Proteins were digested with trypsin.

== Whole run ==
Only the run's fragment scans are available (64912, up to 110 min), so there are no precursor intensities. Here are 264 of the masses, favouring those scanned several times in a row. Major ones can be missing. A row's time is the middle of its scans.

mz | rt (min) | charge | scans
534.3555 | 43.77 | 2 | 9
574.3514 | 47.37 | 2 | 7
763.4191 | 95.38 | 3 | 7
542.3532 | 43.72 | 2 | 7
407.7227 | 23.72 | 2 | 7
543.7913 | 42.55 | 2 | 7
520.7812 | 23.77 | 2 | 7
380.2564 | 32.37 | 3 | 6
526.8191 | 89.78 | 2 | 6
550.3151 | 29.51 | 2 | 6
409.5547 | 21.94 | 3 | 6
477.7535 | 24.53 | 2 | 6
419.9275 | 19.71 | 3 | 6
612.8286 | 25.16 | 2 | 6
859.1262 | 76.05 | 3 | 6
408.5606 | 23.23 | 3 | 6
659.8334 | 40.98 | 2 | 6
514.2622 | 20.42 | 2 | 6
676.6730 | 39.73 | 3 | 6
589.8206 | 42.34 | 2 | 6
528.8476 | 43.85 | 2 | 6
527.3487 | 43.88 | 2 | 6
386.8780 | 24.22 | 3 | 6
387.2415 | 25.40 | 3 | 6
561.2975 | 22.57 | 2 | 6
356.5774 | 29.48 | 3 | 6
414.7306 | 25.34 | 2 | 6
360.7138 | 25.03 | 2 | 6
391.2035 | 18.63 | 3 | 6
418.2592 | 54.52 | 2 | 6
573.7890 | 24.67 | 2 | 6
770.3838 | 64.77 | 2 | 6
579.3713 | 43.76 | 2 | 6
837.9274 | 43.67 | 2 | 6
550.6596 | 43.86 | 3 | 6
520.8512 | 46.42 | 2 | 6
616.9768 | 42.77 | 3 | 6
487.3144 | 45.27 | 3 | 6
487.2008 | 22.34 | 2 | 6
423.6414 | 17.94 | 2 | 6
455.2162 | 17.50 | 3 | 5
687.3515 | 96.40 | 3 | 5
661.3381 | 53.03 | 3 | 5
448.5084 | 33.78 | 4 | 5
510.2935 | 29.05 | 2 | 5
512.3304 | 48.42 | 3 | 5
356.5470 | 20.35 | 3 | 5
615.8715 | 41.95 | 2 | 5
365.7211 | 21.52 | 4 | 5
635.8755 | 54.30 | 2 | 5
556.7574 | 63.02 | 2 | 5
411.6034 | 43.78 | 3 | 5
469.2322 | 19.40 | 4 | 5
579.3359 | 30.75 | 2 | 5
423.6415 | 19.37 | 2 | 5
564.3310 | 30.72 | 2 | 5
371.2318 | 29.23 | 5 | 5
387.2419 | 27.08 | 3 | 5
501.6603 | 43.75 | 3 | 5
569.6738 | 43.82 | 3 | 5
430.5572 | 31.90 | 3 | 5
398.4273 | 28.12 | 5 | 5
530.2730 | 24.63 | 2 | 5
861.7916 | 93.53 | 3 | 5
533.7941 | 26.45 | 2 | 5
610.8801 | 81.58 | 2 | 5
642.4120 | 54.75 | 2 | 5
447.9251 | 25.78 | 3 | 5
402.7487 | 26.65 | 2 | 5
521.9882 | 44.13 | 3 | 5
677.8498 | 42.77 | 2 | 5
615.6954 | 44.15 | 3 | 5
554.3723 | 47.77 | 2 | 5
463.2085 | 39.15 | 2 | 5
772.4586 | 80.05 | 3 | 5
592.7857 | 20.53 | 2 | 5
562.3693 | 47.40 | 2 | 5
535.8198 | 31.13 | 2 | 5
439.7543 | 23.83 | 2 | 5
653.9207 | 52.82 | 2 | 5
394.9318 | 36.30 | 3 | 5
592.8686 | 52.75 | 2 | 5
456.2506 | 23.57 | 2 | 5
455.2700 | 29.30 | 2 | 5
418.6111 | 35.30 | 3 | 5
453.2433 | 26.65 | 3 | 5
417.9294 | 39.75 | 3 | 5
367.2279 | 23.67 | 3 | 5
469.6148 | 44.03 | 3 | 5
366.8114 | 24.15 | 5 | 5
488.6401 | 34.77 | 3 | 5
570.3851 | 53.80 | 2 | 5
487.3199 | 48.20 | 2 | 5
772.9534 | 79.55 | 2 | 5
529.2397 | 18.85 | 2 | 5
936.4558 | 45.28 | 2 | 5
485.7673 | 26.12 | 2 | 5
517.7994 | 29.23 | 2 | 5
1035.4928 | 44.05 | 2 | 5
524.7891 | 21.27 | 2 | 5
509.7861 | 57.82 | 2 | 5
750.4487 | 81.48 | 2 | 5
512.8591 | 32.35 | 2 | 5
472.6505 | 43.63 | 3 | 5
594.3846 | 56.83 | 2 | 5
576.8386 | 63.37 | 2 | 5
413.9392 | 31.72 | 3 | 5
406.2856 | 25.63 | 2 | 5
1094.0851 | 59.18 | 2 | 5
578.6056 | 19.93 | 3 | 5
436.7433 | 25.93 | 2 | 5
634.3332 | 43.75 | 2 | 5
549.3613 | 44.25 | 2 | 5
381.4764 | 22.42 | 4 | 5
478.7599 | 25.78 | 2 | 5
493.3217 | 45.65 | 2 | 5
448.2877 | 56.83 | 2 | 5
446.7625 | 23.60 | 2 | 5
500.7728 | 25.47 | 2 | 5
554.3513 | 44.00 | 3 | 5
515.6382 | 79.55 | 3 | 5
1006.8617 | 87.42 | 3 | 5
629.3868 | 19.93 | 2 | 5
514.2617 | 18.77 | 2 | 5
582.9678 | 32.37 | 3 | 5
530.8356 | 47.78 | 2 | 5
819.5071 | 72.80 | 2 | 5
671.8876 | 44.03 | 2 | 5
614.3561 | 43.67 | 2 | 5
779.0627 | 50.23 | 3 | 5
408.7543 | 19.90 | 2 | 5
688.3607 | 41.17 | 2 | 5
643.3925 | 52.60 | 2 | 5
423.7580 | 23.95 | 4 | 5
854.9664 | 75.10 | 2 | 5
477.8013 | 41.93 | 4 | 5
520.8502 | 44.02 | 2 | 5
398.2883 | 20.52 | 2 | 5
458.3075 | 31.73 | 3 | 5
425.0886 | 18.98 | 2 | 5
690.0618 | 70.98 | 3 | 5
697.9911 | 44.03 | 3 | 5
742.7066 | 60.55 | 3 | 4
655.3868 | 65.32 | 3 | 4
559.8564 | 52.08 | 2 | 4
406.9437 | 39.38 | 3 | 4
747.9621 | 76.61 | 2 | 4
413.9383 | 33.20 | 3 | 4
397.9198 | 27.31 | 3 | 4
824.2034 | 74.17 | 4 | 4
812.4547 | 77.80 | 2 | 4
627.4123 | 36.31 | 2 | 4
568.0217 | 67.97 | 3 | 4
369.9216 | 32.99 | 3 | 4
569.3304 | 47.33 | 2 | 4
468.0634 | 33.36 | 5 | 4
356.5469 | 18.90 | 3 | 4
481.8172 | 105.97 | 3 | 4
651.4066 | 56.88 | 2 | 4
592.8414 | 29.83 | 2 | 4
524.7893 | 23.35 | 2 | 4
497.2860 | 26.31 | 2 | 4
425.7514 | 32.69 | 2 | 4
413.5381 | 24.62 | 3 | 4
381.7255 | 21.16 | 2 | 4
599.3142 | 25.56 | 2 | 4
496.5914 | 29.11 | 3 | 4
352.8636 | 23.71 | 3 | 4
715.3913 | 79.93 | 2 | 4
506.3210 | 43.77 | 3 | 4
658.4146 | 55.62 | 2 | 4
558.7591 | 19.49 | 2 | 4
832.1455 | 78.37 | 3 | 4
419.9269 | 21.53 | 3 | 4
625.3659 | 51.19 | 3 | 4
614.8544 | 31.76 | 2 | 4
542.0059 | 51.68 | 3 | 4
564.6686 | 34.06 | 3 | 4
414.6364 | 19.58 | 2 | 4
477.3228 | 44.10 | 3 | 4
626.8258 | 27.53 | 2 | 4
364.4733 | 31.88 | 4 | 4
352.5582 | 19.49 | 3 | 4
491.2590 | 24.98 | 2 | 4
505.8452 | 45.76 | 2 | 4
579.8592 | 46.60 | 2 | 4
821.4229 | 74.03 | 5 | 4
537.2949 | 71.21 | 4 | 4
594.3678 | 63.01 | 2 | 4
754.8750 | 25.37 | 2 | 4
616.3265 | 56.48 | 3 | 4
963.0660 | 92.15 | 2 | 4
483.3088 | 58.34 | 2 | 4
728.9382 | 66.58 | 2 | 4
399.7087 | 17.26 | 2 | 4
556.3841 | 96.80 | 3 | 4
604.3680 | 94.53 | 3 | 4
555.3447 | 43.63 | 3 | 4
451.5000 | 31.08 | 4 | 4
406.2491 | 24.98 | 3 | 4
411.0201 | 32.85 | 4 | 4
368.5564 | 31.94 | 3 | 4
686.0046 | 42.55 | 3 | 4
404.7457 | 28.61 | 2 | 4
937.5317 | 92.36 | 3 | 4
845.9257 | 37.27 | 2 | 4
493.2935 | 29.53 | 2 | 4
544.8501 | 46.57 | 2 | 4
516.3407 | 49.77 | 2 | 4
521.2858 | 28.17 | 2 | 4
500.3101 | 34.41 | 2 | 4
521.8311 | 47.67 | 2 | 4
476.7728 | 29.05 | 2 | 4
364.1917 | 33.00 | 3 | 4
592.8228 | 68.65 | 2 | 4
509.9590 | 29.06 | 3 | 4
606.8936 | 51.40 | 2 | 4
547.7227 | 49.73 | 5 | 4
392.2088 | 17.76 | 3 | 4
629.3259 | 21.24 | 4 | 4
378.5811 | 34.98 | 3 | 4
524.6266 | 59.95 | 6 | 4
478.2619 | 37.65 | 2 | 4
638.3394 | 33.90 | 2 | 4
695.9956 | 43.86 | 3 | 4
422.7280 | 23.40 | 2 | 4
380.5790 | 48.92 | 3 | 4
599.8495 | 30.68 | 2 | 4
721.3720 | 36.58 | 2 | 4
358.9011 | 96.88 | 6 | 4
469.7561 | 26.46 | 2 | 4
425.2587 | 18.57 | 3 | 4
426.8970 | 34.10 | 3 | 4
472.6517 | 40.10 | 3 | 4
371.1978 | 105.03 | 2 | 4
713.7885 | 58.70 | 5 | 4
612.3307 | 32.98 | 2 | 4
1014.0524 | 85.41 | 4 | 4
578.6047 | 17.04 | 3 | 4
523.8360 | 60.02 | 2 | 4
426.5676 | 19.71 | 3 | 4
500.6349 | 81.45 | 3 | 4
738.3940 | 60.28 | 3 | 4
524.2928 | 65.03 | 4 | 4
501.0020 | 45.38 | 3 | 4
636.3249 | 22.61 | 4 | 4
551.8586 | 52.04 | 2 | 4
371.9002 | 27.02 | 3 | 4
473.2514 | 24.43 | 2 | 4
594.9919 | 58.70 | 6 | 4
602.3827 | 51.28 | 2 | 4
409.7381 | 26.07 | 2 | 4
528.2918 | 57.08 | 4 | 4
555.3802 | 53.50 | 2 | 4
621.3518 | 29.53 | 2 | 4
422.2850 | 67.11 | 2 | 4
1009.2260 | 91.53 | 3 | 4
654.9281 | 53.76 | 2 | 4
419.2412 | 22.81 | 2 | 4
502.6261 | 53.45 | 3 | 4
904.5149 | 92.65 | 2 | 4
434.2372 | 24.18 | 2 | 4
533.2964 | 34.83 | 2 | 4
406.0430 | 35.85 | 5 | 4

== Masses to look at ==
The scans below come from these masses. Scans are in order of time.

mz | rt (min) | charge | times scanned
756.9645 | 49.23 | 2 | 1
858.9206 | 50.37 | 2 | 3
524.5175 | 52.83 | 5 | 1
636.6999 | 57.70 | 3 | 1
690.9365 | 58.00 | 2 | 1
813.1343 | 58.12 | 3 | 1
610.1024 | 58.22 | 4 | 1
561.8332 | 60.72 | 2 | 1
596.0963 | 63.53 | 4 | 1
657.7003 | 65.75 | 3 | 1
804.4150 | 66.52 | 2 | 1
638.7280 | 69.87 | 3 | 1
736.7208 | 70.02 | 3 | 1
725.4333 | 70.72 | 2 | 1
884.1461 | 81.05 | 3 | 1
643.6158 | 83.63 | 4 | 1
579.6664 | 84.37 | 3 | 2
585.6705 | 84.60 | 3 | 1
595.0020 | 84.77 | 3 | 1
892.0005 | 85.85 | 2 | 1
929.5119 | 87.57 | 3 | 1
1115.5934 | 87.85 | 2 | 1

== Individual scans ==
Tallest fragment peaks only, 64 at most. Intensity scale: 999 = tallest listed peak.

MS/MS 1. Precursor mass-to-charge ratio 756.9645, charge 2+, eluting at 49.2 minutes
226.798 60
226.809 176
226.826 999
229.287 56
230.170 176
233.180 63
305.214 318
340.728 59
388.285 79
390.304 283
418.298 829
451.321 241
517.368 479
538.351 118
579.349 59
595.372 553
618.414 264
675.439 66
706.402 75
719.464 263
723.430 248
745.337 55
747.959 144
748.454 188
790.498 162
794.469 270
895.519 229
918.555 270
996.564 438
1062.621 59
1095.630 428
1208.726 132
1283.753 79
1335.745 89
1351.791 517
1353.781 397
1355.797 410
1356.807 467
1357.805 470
Assigned peaks: {"y1 +K[+304.2071]": 451.321, "y2 +S": 538.351, "y3 +G": 595.372, "y4 +Q": 723.430, "y5 +A": 794.469, "y6 +T": 895.519, "y7 +T": 996.564, "y8 +V": 1095.630, "b1 +[+304.2071]-I": 418.298, "b2 +V": 517.368, "b3 +T": 618.414, "b4 +T": 719.464, "b5 +A": 790.498, "b6 +Q": 918.555, "b8 +GS": 1062.621, "y4-NH3": 706.402, "a1": 390.304, "p-H2O++": 747.959, "p-NH3++": 748.454, "intact tag": 305.214}
Matches:
#1 [+304.2071]-IVTTAQGSK[+304.2071]	0.99

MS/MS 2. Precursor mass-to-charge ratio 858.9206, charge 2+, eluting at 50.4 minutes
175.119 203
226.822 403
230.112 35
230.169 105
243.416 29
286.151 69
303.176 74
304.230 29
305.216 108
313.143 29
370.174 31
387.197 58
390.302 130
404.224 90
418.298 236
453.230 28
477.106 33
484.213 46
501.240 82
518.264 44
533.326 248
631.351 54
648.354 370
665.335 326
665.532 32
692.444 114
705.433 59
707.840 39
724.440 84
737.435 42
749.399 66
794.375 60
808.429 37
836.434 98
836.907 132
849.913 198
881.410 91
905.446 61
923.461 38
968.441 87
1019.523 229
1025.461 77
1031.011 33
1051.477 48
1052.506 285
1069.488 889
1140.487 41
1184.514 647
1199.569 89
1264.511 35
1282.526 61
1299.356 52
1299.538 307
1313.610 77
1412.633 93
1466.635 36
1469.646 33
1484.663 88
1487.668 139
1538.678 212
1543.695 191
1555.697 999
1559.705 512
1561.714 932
Assigned peaks: {"y1 +R": 175.119, "y2 +Q": 303.176, "y3 +T": 404.224, "y4 +N": 518.264, "y5 +F": 665.335, "y6 +E": 794.375, "y7 +S": 881.410, "y8 +S": 968.441, "y9 +T": 1069.488, "y10 +D": 1184.514, "y11 +D": 1299.538, "b1 +[+304.2071]-L": 418.298, "b2 +D": 533.326, "b3 +D": 648.354, "b4 +T": 749.399, "b5 +S": 836.434, "b6 +S": 923.461, "b7 +E": 1052.506, "b8 +F": 1199.569, "b9 +N": 1313.610, "y2-NH3": 286.151, "y3-NH3": 387.197, "y4-NH3": 501.240, "y9-H2O": 1051.477, "y11-NH3": 1282.526, "b6-H2O": 905.446, "a1": 390.302, "p-H2O++": 849.913, "int. TQ": 230.112, "intact tag": 305.216}
Matches:
#1 [+304.2071]-LDDTSSEFNTQR	0.99

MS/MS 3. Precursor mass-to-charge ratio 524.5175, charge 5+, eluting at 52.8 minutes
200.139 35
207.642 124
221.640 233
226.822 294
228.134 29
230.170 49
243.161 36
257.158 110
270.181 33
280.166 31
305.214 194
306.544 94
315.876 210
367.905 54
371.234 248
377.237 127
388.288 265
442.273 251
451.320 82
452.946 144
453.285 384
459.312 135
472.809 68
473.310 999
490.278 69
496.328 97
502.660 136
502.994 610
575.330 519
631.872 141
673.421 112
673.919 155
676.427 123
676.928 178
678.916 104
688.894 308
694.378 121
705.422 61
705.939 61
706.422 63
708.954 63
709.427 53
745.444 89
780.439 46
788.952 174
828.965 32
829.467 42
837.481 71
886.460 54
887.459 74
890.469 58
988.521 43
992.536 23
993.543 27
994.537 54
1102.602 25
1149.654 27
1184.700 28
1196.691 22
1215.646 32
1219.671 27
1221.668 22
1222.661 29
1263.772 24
Assigned peaks: {"y5++": 490.278, "y7 +GI": 1149.654, "y7++": 575.330, "y8++ +I": 631.872, "y9++ +N": 688.894, "y11++ +SI": 788.952, "y12++ +P": 837.481, "b1 +[+304.2071]-H": 442.273, "b1++": 221.640, "b2++ +A": 257.158, "b3++ +K[+304.2071]": 473.310, "b3+++": 315.876, "b5+++ +PS": 377.237, "b7++ +IN": 678.916, "b7+++": 452.946, "y3-NH3": 705.422, "y11-NH3++": 780.439, "y12-NH3++": 828.965, "int. IN-CO": 200.139, "int. IN": 228.134, "intact tag": 305.214, "y12-NH3++ M+1": 829.467}
Matches:
#1 [+304.2071]-HAK[+304.2071]PSINIGIQEK[+304.2071]DR	0.99

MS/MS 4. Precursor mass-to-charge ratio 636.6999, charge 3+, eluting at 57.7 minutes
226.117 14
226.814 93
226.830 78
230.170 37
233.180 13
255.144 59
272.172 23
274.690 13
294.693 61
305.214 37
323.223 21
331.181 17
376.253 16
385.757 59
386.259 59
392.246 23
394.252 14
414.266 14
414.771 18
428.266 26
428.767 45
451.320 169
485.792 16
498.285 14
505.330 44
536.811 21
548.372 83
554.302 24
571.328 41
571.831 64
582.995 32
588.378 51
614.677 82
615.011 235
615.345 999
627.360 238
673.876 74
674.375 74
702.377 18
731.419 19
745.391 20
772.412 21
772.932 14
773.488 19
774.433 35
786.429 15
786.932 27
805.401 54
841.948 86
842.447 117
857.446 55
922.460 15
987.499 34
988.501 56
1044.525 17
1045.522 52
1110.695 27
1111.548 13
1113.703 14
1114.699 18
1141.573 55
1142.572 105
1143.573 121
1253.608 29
Assigned peaks: {"y1 +K[+304.2071]": 451.320, "y2 +P": 548.372, "y2++": 274.690, "y5 +GPA": 773.488, "b1 +[+304.2071]-A": 376.253, "b5": 774.433, "y7-NH3++": 485.792, "intact tag": 305.214}
Matches:
#1 [+304.2071]-ANNGLM[+15.9949]TLGPAPK[+304.2071]	0.90

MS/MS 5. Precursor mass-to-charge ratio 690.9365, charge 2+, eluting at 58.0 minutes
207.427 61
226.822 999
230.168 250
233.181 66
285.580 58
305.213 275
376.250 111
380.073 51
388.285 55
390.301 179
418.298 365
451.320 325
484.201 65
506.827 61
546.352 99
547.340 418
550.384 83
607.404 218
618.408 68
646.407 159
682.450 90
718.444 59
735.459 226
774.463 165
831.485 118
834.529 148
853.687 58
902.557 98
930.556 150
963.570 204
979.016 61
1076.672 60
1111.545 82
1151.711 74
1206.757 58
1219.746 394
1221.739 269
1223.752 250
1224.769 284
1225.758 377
Assigned peaks: {"y1 +K[+304.2071]": 451.320, "y2 +V": 550.384, "y3 +G": 607.404, "y4 +Q": 735.459, "y5 +V": 834.529, "y6 +Q[+0.9840]": 963.570, "b1 +[+304.2071]-I": 418.298, "b2 +Q[+0.9840]": 547.340, "b3 +V": 646.407, "b4 +Q": 774.463, "b5 +G": 831.485, "b6 +V": 930.556, "y4-NH3": 718.444, "a1": 390.301, "a3": 618.408, "a6": 902.557, "intact tag": 305.213}
Matches:
#1 [+304.2071]-IQ[+0.9840]VQGVK[+304.2071]	0.99

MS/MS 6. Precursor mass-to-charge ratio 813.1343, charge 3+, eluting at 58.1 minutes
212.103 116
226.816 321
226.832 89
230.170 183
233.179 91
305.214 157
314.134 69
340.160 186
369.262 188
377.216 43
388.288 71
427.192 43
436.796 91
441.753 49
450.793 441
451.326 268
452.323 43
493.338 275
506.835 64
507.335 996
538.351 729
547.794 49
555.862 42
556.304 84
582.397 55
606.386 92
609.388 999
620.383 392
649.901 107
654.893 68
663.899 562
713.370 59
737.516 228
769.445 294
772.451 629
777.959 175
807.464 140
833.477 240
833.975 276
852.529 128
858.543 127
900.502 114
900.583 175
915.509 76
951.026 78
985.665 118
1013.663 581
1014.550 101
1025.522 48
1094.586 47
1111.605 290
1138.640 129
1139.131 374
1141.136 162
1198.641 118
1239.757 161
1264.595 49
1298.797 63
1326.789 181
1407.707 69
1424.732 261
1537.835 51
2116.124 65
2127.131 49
Assigned peaks: {"y2 +SK[+304.2071]": 538.351, "y3 +A": 609.388, "y4 +Y": 772.451, "y5 +Q": 900.502, "y6 +N": 1014.550, "y7 +P": 1111.605, "y7++": 556.304, "y8 +S": 1198.641, "y10 +PE": 1424.732, "b1 +[+304.2071]-K[+304.2071]": 737.516, "b1++": 369.262, "b2 +Y": 900.583, "b2++": 450.793, "b3 +L": 1013.663, "b3++": 507.335, "b4++ +P": 555.862, "b5 +E": 1239.757, "b5++": 620.383, "b6 +S": 1326.789, "b6++": 663.899, "b8++ +PN": 769.445, "b9++ +Q": 833.477, "y5-H2O++": 441.753, "y7-NH3": 1094.586, "y7-NH3++": 547.794, "y10-NH3": 1407.707, "b6-H2O++": 654.893, "a3": 985.665, "a6": 1298.797, "p-NH3+++": 807.464, "int. PN": 212.103, "int. PES": 314.134, "int. PNQ": 340.160, "int. SPNQ": 427.192, "intact tag": 305.214, "b9++ M+1": 833.975}
Matches:
#1 [+304.2071]-K[+304.2071]YLPESPNQYASK[+304.2071]	0.99

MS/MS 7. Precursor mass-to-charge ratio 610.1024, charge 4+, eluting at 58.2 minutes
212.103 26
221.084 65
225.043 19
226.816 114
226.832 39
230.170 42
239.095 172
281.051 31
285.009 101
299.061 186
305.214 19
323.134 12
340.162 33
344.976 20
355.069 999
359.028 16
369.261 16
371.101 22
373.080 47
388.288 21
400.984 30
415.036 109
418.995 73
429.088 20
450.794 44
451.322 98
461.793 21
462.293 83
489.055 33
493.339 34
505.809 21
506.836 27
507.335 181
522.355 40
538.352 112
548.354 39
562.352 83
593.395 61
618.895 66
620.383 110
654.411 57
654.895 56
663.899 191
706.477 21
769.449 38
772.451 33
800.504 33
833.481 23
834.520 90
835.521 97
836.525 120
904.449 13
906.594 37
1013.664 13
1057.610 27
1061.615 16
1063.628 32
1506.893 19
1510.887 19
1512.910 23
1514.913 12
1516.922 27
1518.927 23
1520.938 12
The same neutral mass as scan 6, at another charge and at about the same time. Recurring here: scan 6's b3, b3++, b5++, b6++, b8++, b9++, y2 and y4.
Assigned peaks: {"y1 +K[+304.2071]": 451.322, "y2 +S": 538.352, "y4 +YA": 772.451, "b1++ +[+304.2071]-K[+304.2071]": 369.261, "b2++ +Y": 450.794, "b3 +L": 1013.664, "b3++": 507.335, "b5++ +PE": 620.383, "b6++ +S": 663.899, "b8++ +PN": 769.449, "b9++ +Q": 833.481, "b6-H2O++": 654.895, "int. PNQ": 340.162, "intact tag": 305.214}
Matches:
#1 [+304.2071]-K[+304.2071]YLPESPNQYASK[+304.2071]	0.99

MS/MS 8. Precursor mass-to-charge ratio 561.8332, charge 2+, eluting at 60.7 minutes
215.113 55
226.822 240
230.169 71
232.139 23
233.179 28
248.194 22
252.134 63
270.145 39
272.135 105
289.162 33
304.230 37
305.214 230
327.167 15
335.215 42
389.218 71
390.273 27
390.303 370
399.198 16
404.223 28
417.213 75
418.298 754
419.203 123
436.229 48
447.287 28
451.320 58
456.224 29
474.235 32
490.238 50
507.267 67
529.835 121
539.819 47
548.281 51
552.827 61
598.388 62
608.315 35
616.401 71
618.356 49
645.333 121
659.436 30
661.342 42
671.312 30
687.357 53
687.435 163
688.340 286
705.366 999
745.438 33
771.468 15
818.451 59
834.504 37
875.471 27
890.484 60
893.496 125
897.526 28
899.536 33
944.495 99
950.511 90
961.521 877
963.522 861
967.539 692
Assigned peaks: {"y2 +GR": 232.139, "y3 +G": 289.162, "y4 +F": 436.229, "y5 +A": 507.267, "y6 +T": 608.315, "y7 +P": 705.366, "b1 +[+304.2071]-I": 418.298, "b3 +PT": 616.401, "b4 +A": 687.435, "b5 +F": 834.504, "y2-NH3": 215.113, "y3-NH3": 272.135, "y4-NH3": 419.203, "y5-NH3": 490.238, "y7-H2O": 687.357, "y7-NH3": 688.340, "b3-H2O": 598.388, "a1": 390.303, "a4": 659.436, "p-H2O++": 552.827, "int. PTA-H2O": 252.134, "int. PTA": 270.145, "int. PTAF": 417.213, "int. PTAFG": 474.235, "intact tag": 305.214}
Matches:
#1 [+304.2071]-IPTAFGGR	0.99

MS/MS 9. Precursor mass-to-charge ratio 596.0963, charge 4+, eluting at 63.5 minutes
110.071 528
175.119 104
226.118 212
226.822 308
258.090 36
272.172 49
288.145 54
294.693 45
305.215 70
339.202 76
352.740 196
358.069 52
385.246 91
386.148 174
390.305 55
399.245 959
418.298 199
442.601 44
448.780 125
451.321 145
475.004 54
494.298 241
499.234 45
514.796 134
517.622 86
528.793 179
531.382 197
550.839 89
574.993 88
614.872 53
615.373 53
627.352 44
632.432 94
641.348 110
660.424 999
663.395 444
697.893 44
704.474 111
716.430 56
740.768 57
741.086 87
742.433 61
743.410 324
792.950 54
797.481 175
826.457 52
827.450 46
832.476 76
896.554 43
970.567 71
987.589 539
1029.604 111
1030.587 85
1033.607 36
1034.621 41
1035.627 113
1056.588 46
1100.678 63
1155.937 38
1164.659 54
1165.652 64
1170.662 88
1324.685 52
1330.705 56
Assigned peaks: {"y1 +R": 175.119, "y2 +P": 272.172, "y3 +K[+304.2071]": 704.474, "y3++": 352.740, "y6 +PAD": 987.589, "y6++": 494.298, "y7 +I": 1100.678, "y7++": 550.839, "y8++ +Q": 614.872, "y9++ +P": 663.395, "y9+++": 442.601, "y10++ +C[+57.0215]": 743.410, "y11++ +V": 792.950, "b1 +[+304.2071]-I": 418.298, "b2 +L": 531.382, "b3 +E": 660.424, "b4 +H": 797.481, "b4++": 399.245, "b5 +V": 896.554, "b5++": 448.780, "b6 +C[+57.0215]": 1056.588, "b6++": 528.793, "b8++ +PQ": 641.348, "b9++ +I": 697.893, "y6-NH3": 970.567, "a1": 390.305, "a3": 632.432, "int. PQ": 226.118, "int. C[+57.0215]P": 258.090, "int. PQI": 339.202, "int. C[+57.0215]PQ": 386.148, "int. C[+57.0215]PQI": 499.234, "int. PADK[+304.2071]": 716.430, "imm H": 110.071, "intact tag": 305.215, "y8++ M+1": 615.373}
Matches:
#1 [+304.2071]-ILEHVC[+57.0215]PQIPADK[+304.2071]PR	0.99

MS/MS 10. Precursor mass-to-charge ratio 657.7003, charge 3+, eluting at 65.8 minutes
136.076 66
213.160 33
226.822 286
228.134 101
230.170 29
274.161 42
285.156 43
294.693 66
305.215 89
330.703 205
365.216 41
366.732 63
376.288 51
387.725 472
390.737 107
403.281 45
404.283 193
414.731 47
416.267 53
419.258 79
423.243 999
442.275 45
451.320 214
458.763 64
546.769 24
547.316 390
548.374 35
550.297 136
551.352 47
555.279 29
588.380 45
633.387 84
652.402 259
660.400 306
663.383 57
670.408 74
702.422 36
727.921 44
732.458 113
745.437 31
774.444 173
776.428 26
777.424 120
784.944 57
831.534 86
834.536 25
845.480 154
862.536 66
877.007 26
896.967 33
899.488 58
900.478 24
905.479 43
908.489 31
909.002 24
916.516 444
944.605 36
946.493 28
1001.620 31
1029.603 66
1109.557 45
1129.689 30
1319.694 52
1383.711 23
Assigned peaks: {"y1 +K[+304.2071]": 451.320, "y2 +H": 588.380, "y2++": 294.693, "y3 +N": 702.422, "y5 +DE": 946.493, "y6 +Y": 1109.557, "y6++": 555.279, "y8 +PI": 1319.694, "b1 +[+304.2071]-V": 404.283, "b2 +F": 551.352, "b3 +T": 652.402, "b5 +PI": 862.536, "b9": 1383.711, "y6-NH3++": 546.769, "a1": 376.288, "a5": 834.536, "imm Y": 136.076, "intact tag": 305.215}
Matches:
#1 [+304.2071]-VFTPIYDENHK[+304.2071]	0.99

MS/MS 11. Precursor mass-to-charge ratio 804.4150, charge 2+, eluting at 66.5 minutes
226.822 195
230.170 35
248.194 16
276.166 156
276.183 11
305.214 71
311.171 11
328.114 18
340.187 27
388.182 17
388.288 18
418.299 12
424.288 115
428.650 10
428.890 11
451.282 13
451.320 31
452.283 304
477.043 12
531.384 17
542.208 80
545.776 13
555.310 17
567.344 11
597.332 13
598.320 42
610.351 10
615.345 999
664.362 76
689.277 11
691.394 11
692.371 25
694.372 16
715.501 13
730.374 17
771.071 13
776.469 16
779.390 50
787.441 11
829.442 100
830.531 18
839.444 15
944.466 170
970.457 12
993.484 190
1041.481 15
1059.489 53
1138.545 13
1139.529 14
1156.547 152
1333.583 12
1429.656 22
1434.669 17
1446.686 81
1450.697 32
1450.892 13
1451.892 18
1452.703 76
Assigned peaks: {"y2 +TR": 276.166, "y5 +PIE": 615.345, "y6 +D": 730.374, "y7 +V": 829.442, "y8 +D": 944.466, "y9 +N[+0.9840]": 1059.489, "y10 +P": 1156.547, "b1 +[+304.2071]-F": 452.283, "b3 +PN[+0.9840]": 664.362, "b4 +D": 779.390, "b6 +VD": 993.484, "y3-NH3": 388.182, "y5-H2O": 597.332, "y5-NH3": 598.320, "y9-H2O": 1041.481, "y10-H2O": 1138.545, "y10-NH3": 1139.529, "a1": 424.288, "int. PN[+0.9840]D": 328.114, "int. PIE": 340.187, "int. PN[+0.9840]DVD": 542.208, "intact tag": 305.214}
Matches:
#1 [+304.2071]-FPN[+0.9840]DVDPIETR	0.99

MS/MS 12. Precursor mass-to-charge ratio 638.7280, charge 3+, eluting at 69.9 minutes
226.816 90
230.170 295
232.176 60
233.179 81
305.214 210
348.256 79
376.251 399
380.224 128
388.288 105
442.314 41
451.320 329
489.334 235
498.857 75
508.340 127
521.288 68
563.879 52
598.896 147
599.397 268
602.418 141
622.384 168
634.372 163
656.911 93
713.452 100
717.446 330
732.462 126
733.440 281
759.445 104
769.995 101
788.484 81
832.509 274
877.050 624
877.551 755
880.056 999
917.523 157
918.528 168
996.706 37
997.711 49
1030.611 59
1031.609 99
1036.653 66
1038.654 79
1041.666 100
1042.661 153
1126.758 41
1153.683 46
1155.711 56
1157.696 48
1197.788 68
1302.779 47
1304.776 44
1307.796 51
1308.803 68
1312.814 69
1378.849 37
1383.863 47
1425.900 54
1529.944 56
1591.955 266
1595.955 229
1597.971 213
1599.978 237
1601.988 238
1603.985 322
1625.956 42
Assigned peaks: {"y1 +K[+304.2071]": 451.320, "y2 +G": 508.340, "y3 +N": 622.384, "y4 +H": 759.445, "y4++": 380.224, "b2 +[+304.2071]-SE": 521.288, "b3 +I": 634.372, "b4 +V": 733.440, "b5 +V": 832.509, "intact tag": 305.214}
Matches:
#1 [+304.2071]-SEIVVPLIHNGK[+304.2071]	0.99
Looks chimeric with: [+304.2071]-ALLDAELK[+304.2071]K[+304.2071], charge 3, m/z 638.41; its peaks: b2 489.334, b3 602.418, b4 717.446, b5 788.484, b6 917.523, y3 996.706, b7 1030.611

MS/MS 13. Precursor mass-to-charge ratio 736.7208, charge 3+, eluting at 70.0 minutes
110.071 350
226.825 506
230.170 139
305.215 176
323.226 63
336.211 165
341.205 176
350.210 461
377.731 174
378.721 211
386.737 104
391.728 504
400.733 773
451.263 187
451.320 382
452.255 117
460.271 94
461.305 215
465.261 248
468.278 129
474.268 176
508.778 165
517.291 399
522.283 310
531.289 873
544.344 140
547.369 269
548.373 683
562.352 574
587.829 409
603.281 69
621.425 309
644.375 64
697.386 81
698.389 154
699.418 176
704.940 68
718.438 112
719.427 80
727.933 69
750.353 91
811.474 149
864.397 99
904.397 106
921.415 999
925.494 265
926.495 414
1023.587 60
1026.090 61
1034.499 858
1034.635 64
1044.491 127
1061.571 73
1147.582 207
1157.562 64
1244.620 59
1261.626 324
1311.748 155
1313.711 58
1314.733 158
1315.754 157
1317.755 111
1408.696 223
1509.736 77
Assigned peaks: {"y5": 603.281, "y6 +F": 750.353, "y7 +N": 864.397, "y8 +G": 921.415, "y9 +I": 1034.499, "y10 +I": 1147.582, "y11 +N": 1261.626, "y12 +F": 1408.696, "y13 +T": 1509.736, "b2 +[+304.2071]-GV": 461.305, "b3 +T": 562.352, "b4 +H": 699.418, "b4++": 350.210, "b5++ +T": 400.733, "b6++ +F": 474.268, "b7 +N": 1061.571, "b7++": 531.289, "b8++ +I": 587.829, "b9++ +I": 644.375, "y8-NH3": 904.397, "y11-NH3": 1244.620, "b3-H2O": 544.344, "b4-H2O++": 341.205, "b5-H2O++": 391.728, "b6-H2O++": 465.261, "b7-H2O++": 522.283, "imm H": 110.071, "intact tag": 305.215}
Matches:
#1 [+304.2071]-GVTHTFNIIGNFQGQDR	0.99

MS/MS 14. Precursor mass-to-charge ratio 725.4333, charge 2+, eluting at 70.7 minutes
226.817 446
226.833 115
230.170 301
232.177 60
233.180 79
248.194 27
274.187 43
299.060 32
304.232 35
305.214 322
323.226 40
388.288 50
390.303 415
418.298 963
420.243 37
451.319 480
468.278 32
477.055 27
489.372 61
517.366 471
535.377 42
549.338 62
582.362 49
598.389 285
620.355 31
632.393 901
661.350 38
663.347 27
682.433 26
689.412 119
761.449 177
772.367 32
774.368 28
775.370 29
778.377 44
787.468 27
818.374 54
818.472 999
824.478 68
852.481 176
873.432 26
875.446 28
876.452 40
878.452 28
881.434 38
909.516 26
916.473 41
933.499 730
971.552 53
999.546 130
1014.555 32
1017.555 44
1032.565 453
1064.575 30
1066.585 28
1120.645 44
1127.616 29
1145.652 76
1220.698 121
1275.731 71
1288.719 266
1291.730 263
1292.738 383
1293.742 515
Assigned peaks: {"y1 +K[+304.2071]": 451.319, "y2 +F": 598.389, "y3 +Y": 761.449, "y4 +G": 818.472, "y5 +N[+0.9840]": 933.499, "y6 +V": 1032.565, "b1 +[+304.2071]-I": 418.298, "b2 +V": 517.366, "b3 +N[+0.9840]": 632.393, "b4 +G": 689.412, "b5 +Y": 852.481, "b6 +F": 999.546, "y5-NH3": 916.473, "a1": 390.303, "a2": 489.372, "a5": 824.478, "a6": 971.552, "intact tag": 305.214}
Matches:
#1 [+304.2071]-IVN[+0.9840]GYFK[+304.2071]	0.99

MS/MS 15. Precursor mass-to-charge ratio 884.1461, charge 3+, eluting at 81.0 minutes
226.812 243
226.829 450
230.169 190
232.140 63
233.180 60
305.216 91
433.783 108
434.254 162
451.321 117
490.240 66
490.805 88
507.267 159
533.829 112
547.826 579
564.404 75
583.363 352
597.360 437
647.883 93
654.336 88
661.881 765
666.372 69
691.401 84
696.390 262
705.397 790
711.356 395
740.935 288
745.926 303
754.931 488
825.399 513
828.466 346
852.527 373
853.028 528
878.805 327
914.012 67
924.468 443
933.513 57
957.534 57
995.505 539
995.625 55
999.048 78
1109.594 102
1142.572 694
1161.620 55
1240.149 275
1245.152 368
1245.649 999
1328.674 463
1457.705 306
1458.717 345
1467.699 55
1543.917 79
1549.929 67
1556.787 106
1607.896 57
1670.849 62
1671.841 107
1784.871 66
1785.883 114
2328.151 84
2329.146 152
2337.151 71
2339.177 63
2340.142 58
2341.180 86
Assigned peaks: {"y2 +GR": 232.140, "y5 +GFA": 507.267, "y6 +F": 654.336, "y7 +G": 711.356, "y8 +N": 825.399, "y9 +V": 924.468, "y10 +A": 995.505, "y11 +F": 1142.572, "y13 +SV": 1328.674, "y14 +E": 1457.705, "y15 +V": 1556.787, "y17 +NN": 1784.871, "b1 +[+304.2071]-E": 434.254, "b2++ +K[+304.2071]": 433.783, "b3++ +N": 490.805, "b4++ +N": 547.826, "b5++ +V": 597.360, "b6++ +E": 661.881, "b7++ +S": 705.397, "b8++ +V": 754.931, "b9++ +F": 828.466, "b13++": 999.048, "y5-NH3": 490.240, "b7-H2O++": 696.390, "b8-H2O++": 745.926, "intact tag": 305.216, "y14 M+1": 1458.717, "y17 M+1": 1785.883}
Matches:
#1 [+304.2071]-EK[+304.2071]NNVESVFAVNGFGFAGR	0.99

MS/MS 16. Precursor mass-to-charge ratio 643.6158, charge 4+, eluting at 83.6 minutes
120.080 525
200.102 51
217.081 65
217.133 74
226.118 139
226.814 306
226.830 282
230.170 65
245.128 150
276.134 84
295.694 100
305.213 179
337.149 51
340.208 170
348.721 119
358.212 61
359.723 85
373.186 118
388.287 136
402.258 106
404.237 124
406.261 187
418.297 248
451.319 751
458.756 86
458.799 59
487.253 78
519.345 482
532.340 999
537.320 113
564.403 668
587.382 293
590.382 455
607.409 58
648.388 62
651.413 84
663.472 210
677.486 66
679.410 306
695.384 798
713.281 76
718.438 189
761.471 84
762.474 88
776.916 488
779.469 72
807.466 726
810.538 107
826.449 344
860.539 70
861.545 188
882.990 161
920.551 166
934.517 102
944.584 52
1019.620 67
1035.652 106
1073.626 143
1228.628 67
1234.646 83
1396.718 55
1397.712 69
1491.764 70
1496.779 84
Assigned peaks: {"y1 +K[+304.2071]": 451.319, "y2 +L": 564.403, "y3 +L": 677.486, "y9++": 695.384, "y10++ +Y": 776.916, "y11++ +V": 826.449, "y12++ +I": 882.990, "b1 +[+304.2071]-L": 418.297, "b2 +N": 532.340, "b3 +F": 679.410, "b4 +Q": 807.466, "b5 +I": 920.551, "b6 +V": 1019.620, "b10-NH3": 1491.764, "a3": 651.413, "a4": 779.469, "int. FQ": 276.134, "int. PNDRDD": 713.281, "imm F": 120.080, "intact tag": 305.213}
Matches:
#1 [+304.2071]-LNFQIVYPNDRDDLLK[+304.2071]	0.99

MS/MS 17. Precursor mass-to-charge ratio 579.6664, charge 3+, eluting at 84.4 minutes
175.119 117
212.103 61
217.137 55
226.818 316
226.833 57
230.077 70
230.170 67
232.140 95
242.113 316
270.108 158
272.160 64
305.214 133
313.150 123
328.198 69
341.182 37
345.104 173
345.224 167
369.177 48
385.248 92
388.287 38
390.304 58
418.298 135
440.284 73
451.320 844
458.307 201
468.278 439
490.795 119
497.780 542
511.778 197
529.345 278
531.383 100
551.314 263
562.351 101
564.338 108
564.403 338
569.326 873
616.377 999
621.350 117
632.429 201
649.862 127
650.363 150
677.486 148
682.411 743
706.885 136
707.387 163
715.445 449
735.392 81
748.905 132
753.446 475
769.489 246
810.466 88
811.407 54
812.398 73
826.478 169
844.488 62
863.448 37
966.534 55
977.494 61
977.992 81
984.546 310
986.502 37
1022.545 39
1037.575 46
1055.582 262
Assigned peaks: {"y1 +R": 175.119, "y2 +G": 232.140, "y3 +L": 345.224, "y4 +L": 458.307, "y5 +A": 529.345, "y6 +S": 616.377, "y7 +V": 715.445, "y8 +E": 844.488, "y10 +GT[-18.0106]": 984.546, "y11 +A": 1055.582, "b1 +[+304.2071]-Y": 468.278, "b2 +T": 569.326, "b3 +L": 682.411, "b4 +A": 753.446, "b5 +G": 810.466, "b7 +T[-18.0106]E": 1022.545, "y3-NH3": 328.198, "y8-H2O": 826.478, "y10-H2O": 966.534, "y11-H2O": 1037.575, "b2-H2O": 551.314, "a1": 440.284, "int. AGT[-18.0106]": 212.103, "int. GT[-18.0106]E": 270.108, "int. SAL": 272.160, "int. GT[-18.0106]EV": 369.177, "intact tag": 305.214}
Matches:
#1 [+304.2071]-YTLAGT[-18.0106]EVSALLGR	0.80
#2 [+304.2071]-YTLAGTE[-18.0106]VSALLGR	0.10

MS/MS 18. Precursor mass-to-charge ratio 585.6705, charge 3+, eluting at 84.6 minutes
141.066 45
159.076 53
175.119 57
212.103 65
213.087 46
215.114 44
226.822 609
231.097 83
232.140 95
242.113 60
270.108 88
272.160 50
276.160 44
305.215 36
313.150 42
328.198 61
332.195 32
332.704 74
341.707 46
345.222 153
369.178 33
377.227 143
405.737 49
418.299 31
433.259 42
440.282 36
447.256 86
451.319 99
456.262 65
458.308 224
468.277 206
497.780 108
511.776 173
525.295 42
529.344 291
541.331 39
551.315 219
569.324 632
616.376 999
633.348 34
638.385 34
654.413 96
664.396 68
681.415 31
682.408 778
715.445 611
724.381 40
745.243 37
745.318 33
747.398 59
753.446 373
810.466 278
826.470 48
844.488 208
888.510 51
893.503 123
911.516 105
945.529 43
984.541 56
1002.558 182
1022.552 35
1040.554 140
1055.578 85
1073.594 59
Assigned peaks: {"y1 +R": 175.119, "y2 +G": 232.140, "y3 +L": 345.222, "y4 +L": 458.308, "y5 +A": 529.344, "y6 +S": 616.376, "y7 +V": 715.445, "y8 +E": 844.488, "y9 +T": 945.529, "y10 +G": 1002.558, "y11 +A": 1073.594, "b1 +[+304.2071]-Y": 468.277, "b2 +T": 569.324, "b3 +L": 682.408, "b4 +A": 753.446, "b5 +G": 810.466, "b6 +T": 911.516, "b7 +E": 1040.554, "y2-NH3": 215.114, "y3-NH3": 328.198, "y8-H2O": 826.470, "y10-H2O": 984.541, "y11-H2O": 1055.578, "b2-H2O": 551.315, "b3-H2O": 664.396, "b6-H2O": 893.503, "b7-H2O": 1022.552, "a1": 440.282, "a2": 541.331, "a3": 654.413, "int. GT-H2O": 141.066, "int. GT": 159.076, "int. TE-H2O": 213.087, "int. TE": 231.097, "int. SAL": 272.160, "intact tag": 305.215}
Matches:
#1 [+304.2071]-YTLAGTEVSALLGR	0.99

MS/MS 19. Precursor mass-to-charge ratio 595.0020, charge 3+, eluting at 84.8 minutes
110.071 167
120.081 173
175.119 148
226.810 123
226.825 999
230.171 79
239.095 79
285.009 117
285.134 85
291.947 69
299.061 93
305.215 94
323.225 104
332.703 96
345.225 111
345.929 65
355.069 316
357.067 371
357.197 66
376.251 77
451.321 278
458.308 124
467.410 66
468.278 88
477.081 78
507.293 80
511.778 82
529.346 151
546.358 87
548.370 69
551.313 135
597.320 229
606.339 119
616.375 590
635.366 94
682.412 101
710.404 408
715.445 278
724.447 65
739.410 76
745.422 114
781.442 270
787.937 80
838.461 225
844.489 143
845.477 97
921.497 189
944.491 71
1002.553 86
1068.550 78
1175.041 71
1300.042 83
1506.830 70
Compared with scan 18, this peptide measures about 27.99 Da heavier. Shared peaks include that scan's y1, y3, y4, y5, y6, y7, y8 and y10. Moved by the same mass: that scan's b2 to 597.320, b3 to 710.404, b4 to 781.442, b5 to 838.461, b7 to 1068.550.
Assigned peaks: {"y1 +R": 175.119, "y3 +LG": 345.225, "y4 +L": 458.308, "y5 +A": 529.346, "y6 +S": 616.375, "y7 +V": 715.445, "y8 +E": 844.489, "y10 +GT": 1002.553, "b1 +[+304.2071]-Y": 468.278, "b2 +T[+27.9949]": 597.320, "b3 +L": 710.404, "b4 +A": 781.442, "b5 +G": 838.461, "b7 +TE": 1068.550, "b6-H2O": 921.497, "a3": 682.412, "intact tag": 305.215}
Matches:
#1 [+304.2071]-YT[+27.9949]LAGTEVSALLGR	0.90

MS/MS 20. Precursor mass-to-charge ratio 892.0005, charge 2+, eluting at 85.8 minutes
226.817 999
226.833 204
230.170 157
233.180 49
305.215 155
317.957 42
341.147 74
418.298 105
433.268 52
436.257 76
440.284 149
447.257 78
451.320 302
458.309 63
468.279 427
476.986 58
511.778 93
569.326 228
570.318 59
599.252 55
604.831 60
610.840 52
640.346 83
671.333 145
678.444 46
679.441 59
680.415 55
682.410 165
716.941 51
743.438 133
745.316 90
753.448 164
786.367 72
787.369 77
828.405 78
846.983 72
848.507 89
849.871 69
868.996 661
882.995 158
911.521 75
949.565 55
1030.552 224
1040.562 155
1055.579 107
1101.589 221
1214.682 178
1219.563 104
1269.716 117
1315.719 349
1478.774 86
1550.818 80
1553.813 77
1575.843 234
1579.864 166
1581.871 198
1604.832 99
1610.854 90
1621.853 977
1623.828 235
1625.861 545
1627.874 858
Compared with scan 18, this peptide measures about 28.00 Da heavier. Shared peaks include scan 18's b1, b2, b3, b4, b6, b7 and y4. Moved by the same mass: scan 18's y7 to 743.438, y10 to 1030.552, y11 to 1101.589.
Assigned peaks: {"y4": 458.309, "y7 +VS[+27.9949]A": 743.438, "y10 +GTE": 1030.552, "y11 +A": 1101.589, "y12 +L": 1214.682, "y13 +T": 1315.719, "b1 +[+304.2071]-Y": 468.279, "b2 +T": 569.326, "b3 +L": 682.410, "b4 +A": 753.448, "b6 +GT": 911.521, "b7 +E": 1040.562, "a1": 440.284, "p-H2O++": 882.995, "intact tag": 305.215}
Matches:
#1 [+304.2071]-YTLAGTEVS[+27.9949]ALLGR	0.85
#2 something else	0.15

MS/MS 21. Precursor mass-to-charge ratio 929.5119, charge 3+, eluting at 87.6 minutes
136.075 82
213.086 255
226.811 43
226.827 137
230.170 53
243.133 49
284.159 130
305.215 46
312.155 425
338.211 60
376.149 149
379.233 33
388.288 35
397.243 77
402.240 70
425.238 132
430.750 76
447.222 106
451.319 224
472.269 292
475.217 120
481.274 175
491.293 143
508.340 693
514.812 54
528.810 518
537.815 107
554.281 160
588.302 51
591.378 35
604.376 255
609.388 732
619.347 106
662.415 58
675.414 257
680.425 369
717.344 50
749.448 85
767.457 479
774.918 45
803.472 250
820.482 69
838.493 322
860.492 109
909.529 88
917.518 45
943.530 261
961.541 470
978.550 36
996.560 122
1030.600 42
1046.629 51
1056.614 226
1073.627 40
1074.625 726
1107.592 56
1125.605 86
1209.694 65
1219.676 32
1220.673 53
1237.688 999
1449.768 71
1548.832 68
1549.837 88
Assigned peaks: {"y1 +K[+304.2071]": 451.319, "y2 +G": 508.340, "y3 +T": 609.388, "y4 +A": 680.425, "y5 +S": 767.457, "y6 +A": 838.493, "y7 +A": 909.529, "y8 +S": 996.560, "y9 +E": 1125.605, "y13": 1549.837, "b1 +[+304.2071]-W": 491.293, "b2 +L": 604.376, "b3 +A": 675.414, "b4 +Q": 803.472, "b5 +G": 860.492, "b6 +T": 961.541, "b7 +I": 1074.625, "b8 +Y": 1237.688, "b10 +PD": 1449.768, "b11 +V": 1548.832, "y3-H2O": 591.378, "y4-H2O": 662.415, "y5-H2O": 749.448, "y6-H2O": 820.482, "y8-H2O": 978.550, "y9-H2O": 1107.592, "b6-H2O": 943.530, "b7-H2O": 1056.614, "b8-H2O": 1219.676, "a7": 1046.629, "a8": 1209.694, "int. PD": 213.086, "int. IE": 243.133, "int. PDV": 312.155, "int. YPD": 376.149, "int. PDVI": 425.238, "int. YPDV": 475.217, "int. PDVIE": 554.281, "imm Y": 136.075, "intact tag": 305.215}
Matches:
#1 [+304.2071]-WLAQGTIYPDVIESAASATGK[+304.2071]	0.99

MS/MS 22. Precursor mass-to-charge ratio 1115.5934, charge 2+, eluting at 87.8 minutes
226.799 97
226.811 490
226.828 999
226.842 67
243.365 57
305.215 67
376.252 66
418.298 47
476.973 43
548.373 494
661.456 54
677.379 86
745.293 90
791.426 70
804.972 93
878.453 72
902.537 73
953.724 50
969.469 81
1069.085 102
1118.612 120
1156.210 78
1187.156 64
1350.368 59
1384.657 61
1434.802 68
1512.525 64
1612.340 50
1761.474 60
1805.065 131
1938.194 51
Assigned peaks: {"y2 +PK[+304.2071]": 548.373, "y3 +L": 661.456, "b1 +[+304.2071]-A": 376.252, "b4 +TAE": 677.379, "b5 +N": 791.426, "b6 +S": 878.453, "intact tag": 305.215}
Matches:
#1 [+304.2071]-ATAENSWGFDWLPK[+304.2071]	0.90

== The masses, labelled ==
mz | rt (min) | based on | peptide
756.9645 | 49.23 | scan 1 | [+304.2071]-IVTTAQGSK[+304.2071]
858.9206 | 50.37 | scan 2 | [+304.2071]-LDDTSSEFNTQR
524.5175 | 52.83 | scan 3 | [+304.2071]-HAK[+304.2071]PSINIGIQEK[+304.2071]DR
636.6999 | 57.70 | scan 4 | [+304.2071]-ANNGLM[+15.9949]TLGPAPK[+304.2071]
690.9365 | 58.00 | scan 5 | [+304.2071]-IQ[+0.9840]VQGVK[+304.2071]
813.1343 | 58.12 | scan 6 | [+304.2071]-K[+304.2071]YLPESPNQYASK[+304.2071]
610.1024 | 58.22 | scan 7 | [+304.2071]-K[+304.2071]YLPESPNQYASK[+304.2071]
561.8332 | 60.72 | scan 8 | [+304.2071]-IPTAFGGR
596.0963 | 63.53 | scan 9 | [+304.2071]-ILEHVC[+57.0215]PQIPADK[+304.2071]PR
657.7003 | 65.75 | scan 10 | [+304.2071]-VFTPIYDENHK[+304.2071]
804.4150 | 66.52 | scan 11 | [+304.2071]-FPN[+0.9840]DVDPIETR
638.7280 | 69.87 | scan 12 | [+304.2071]-SEIVVPLIHNGK[+304.2071]
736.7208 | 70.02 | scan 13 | [+304.2071]-GVTHTFNIIGNFQGQDR
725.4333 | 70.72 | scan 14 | [+304.2071]-IVN[+0.9840]GYFK[+304.2071]
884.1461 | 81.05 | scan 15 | [+304.2071]-EK[+304.2071]NNVESVFAVNGFGFAGR
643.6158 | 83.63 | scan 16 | [+304.2071]-LNFQIVYPNDRDDLLK[+304.2071]
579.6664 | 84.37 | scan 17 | [+304.2071]-YTLAGT[-18.0106]EVSALLGR (site uncertain)
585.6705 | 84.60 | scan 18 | [+304.2071]-YTLAGTEVSALLGR
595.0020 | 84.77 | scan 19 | [+304.2071]-YT[+27.9949]LAGTEVSALLGR
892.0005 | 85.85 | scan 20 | [+304.2071]-YTLAGTEVS[+27.9949]ALLGR
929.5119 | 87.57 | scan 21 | [+304.2071]-WLAQGTIYPDVIESAASATGK[+304.2071]
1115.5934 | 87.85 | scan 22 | [+304.2071]-ATAENSWGFDWLPK[+304.2071]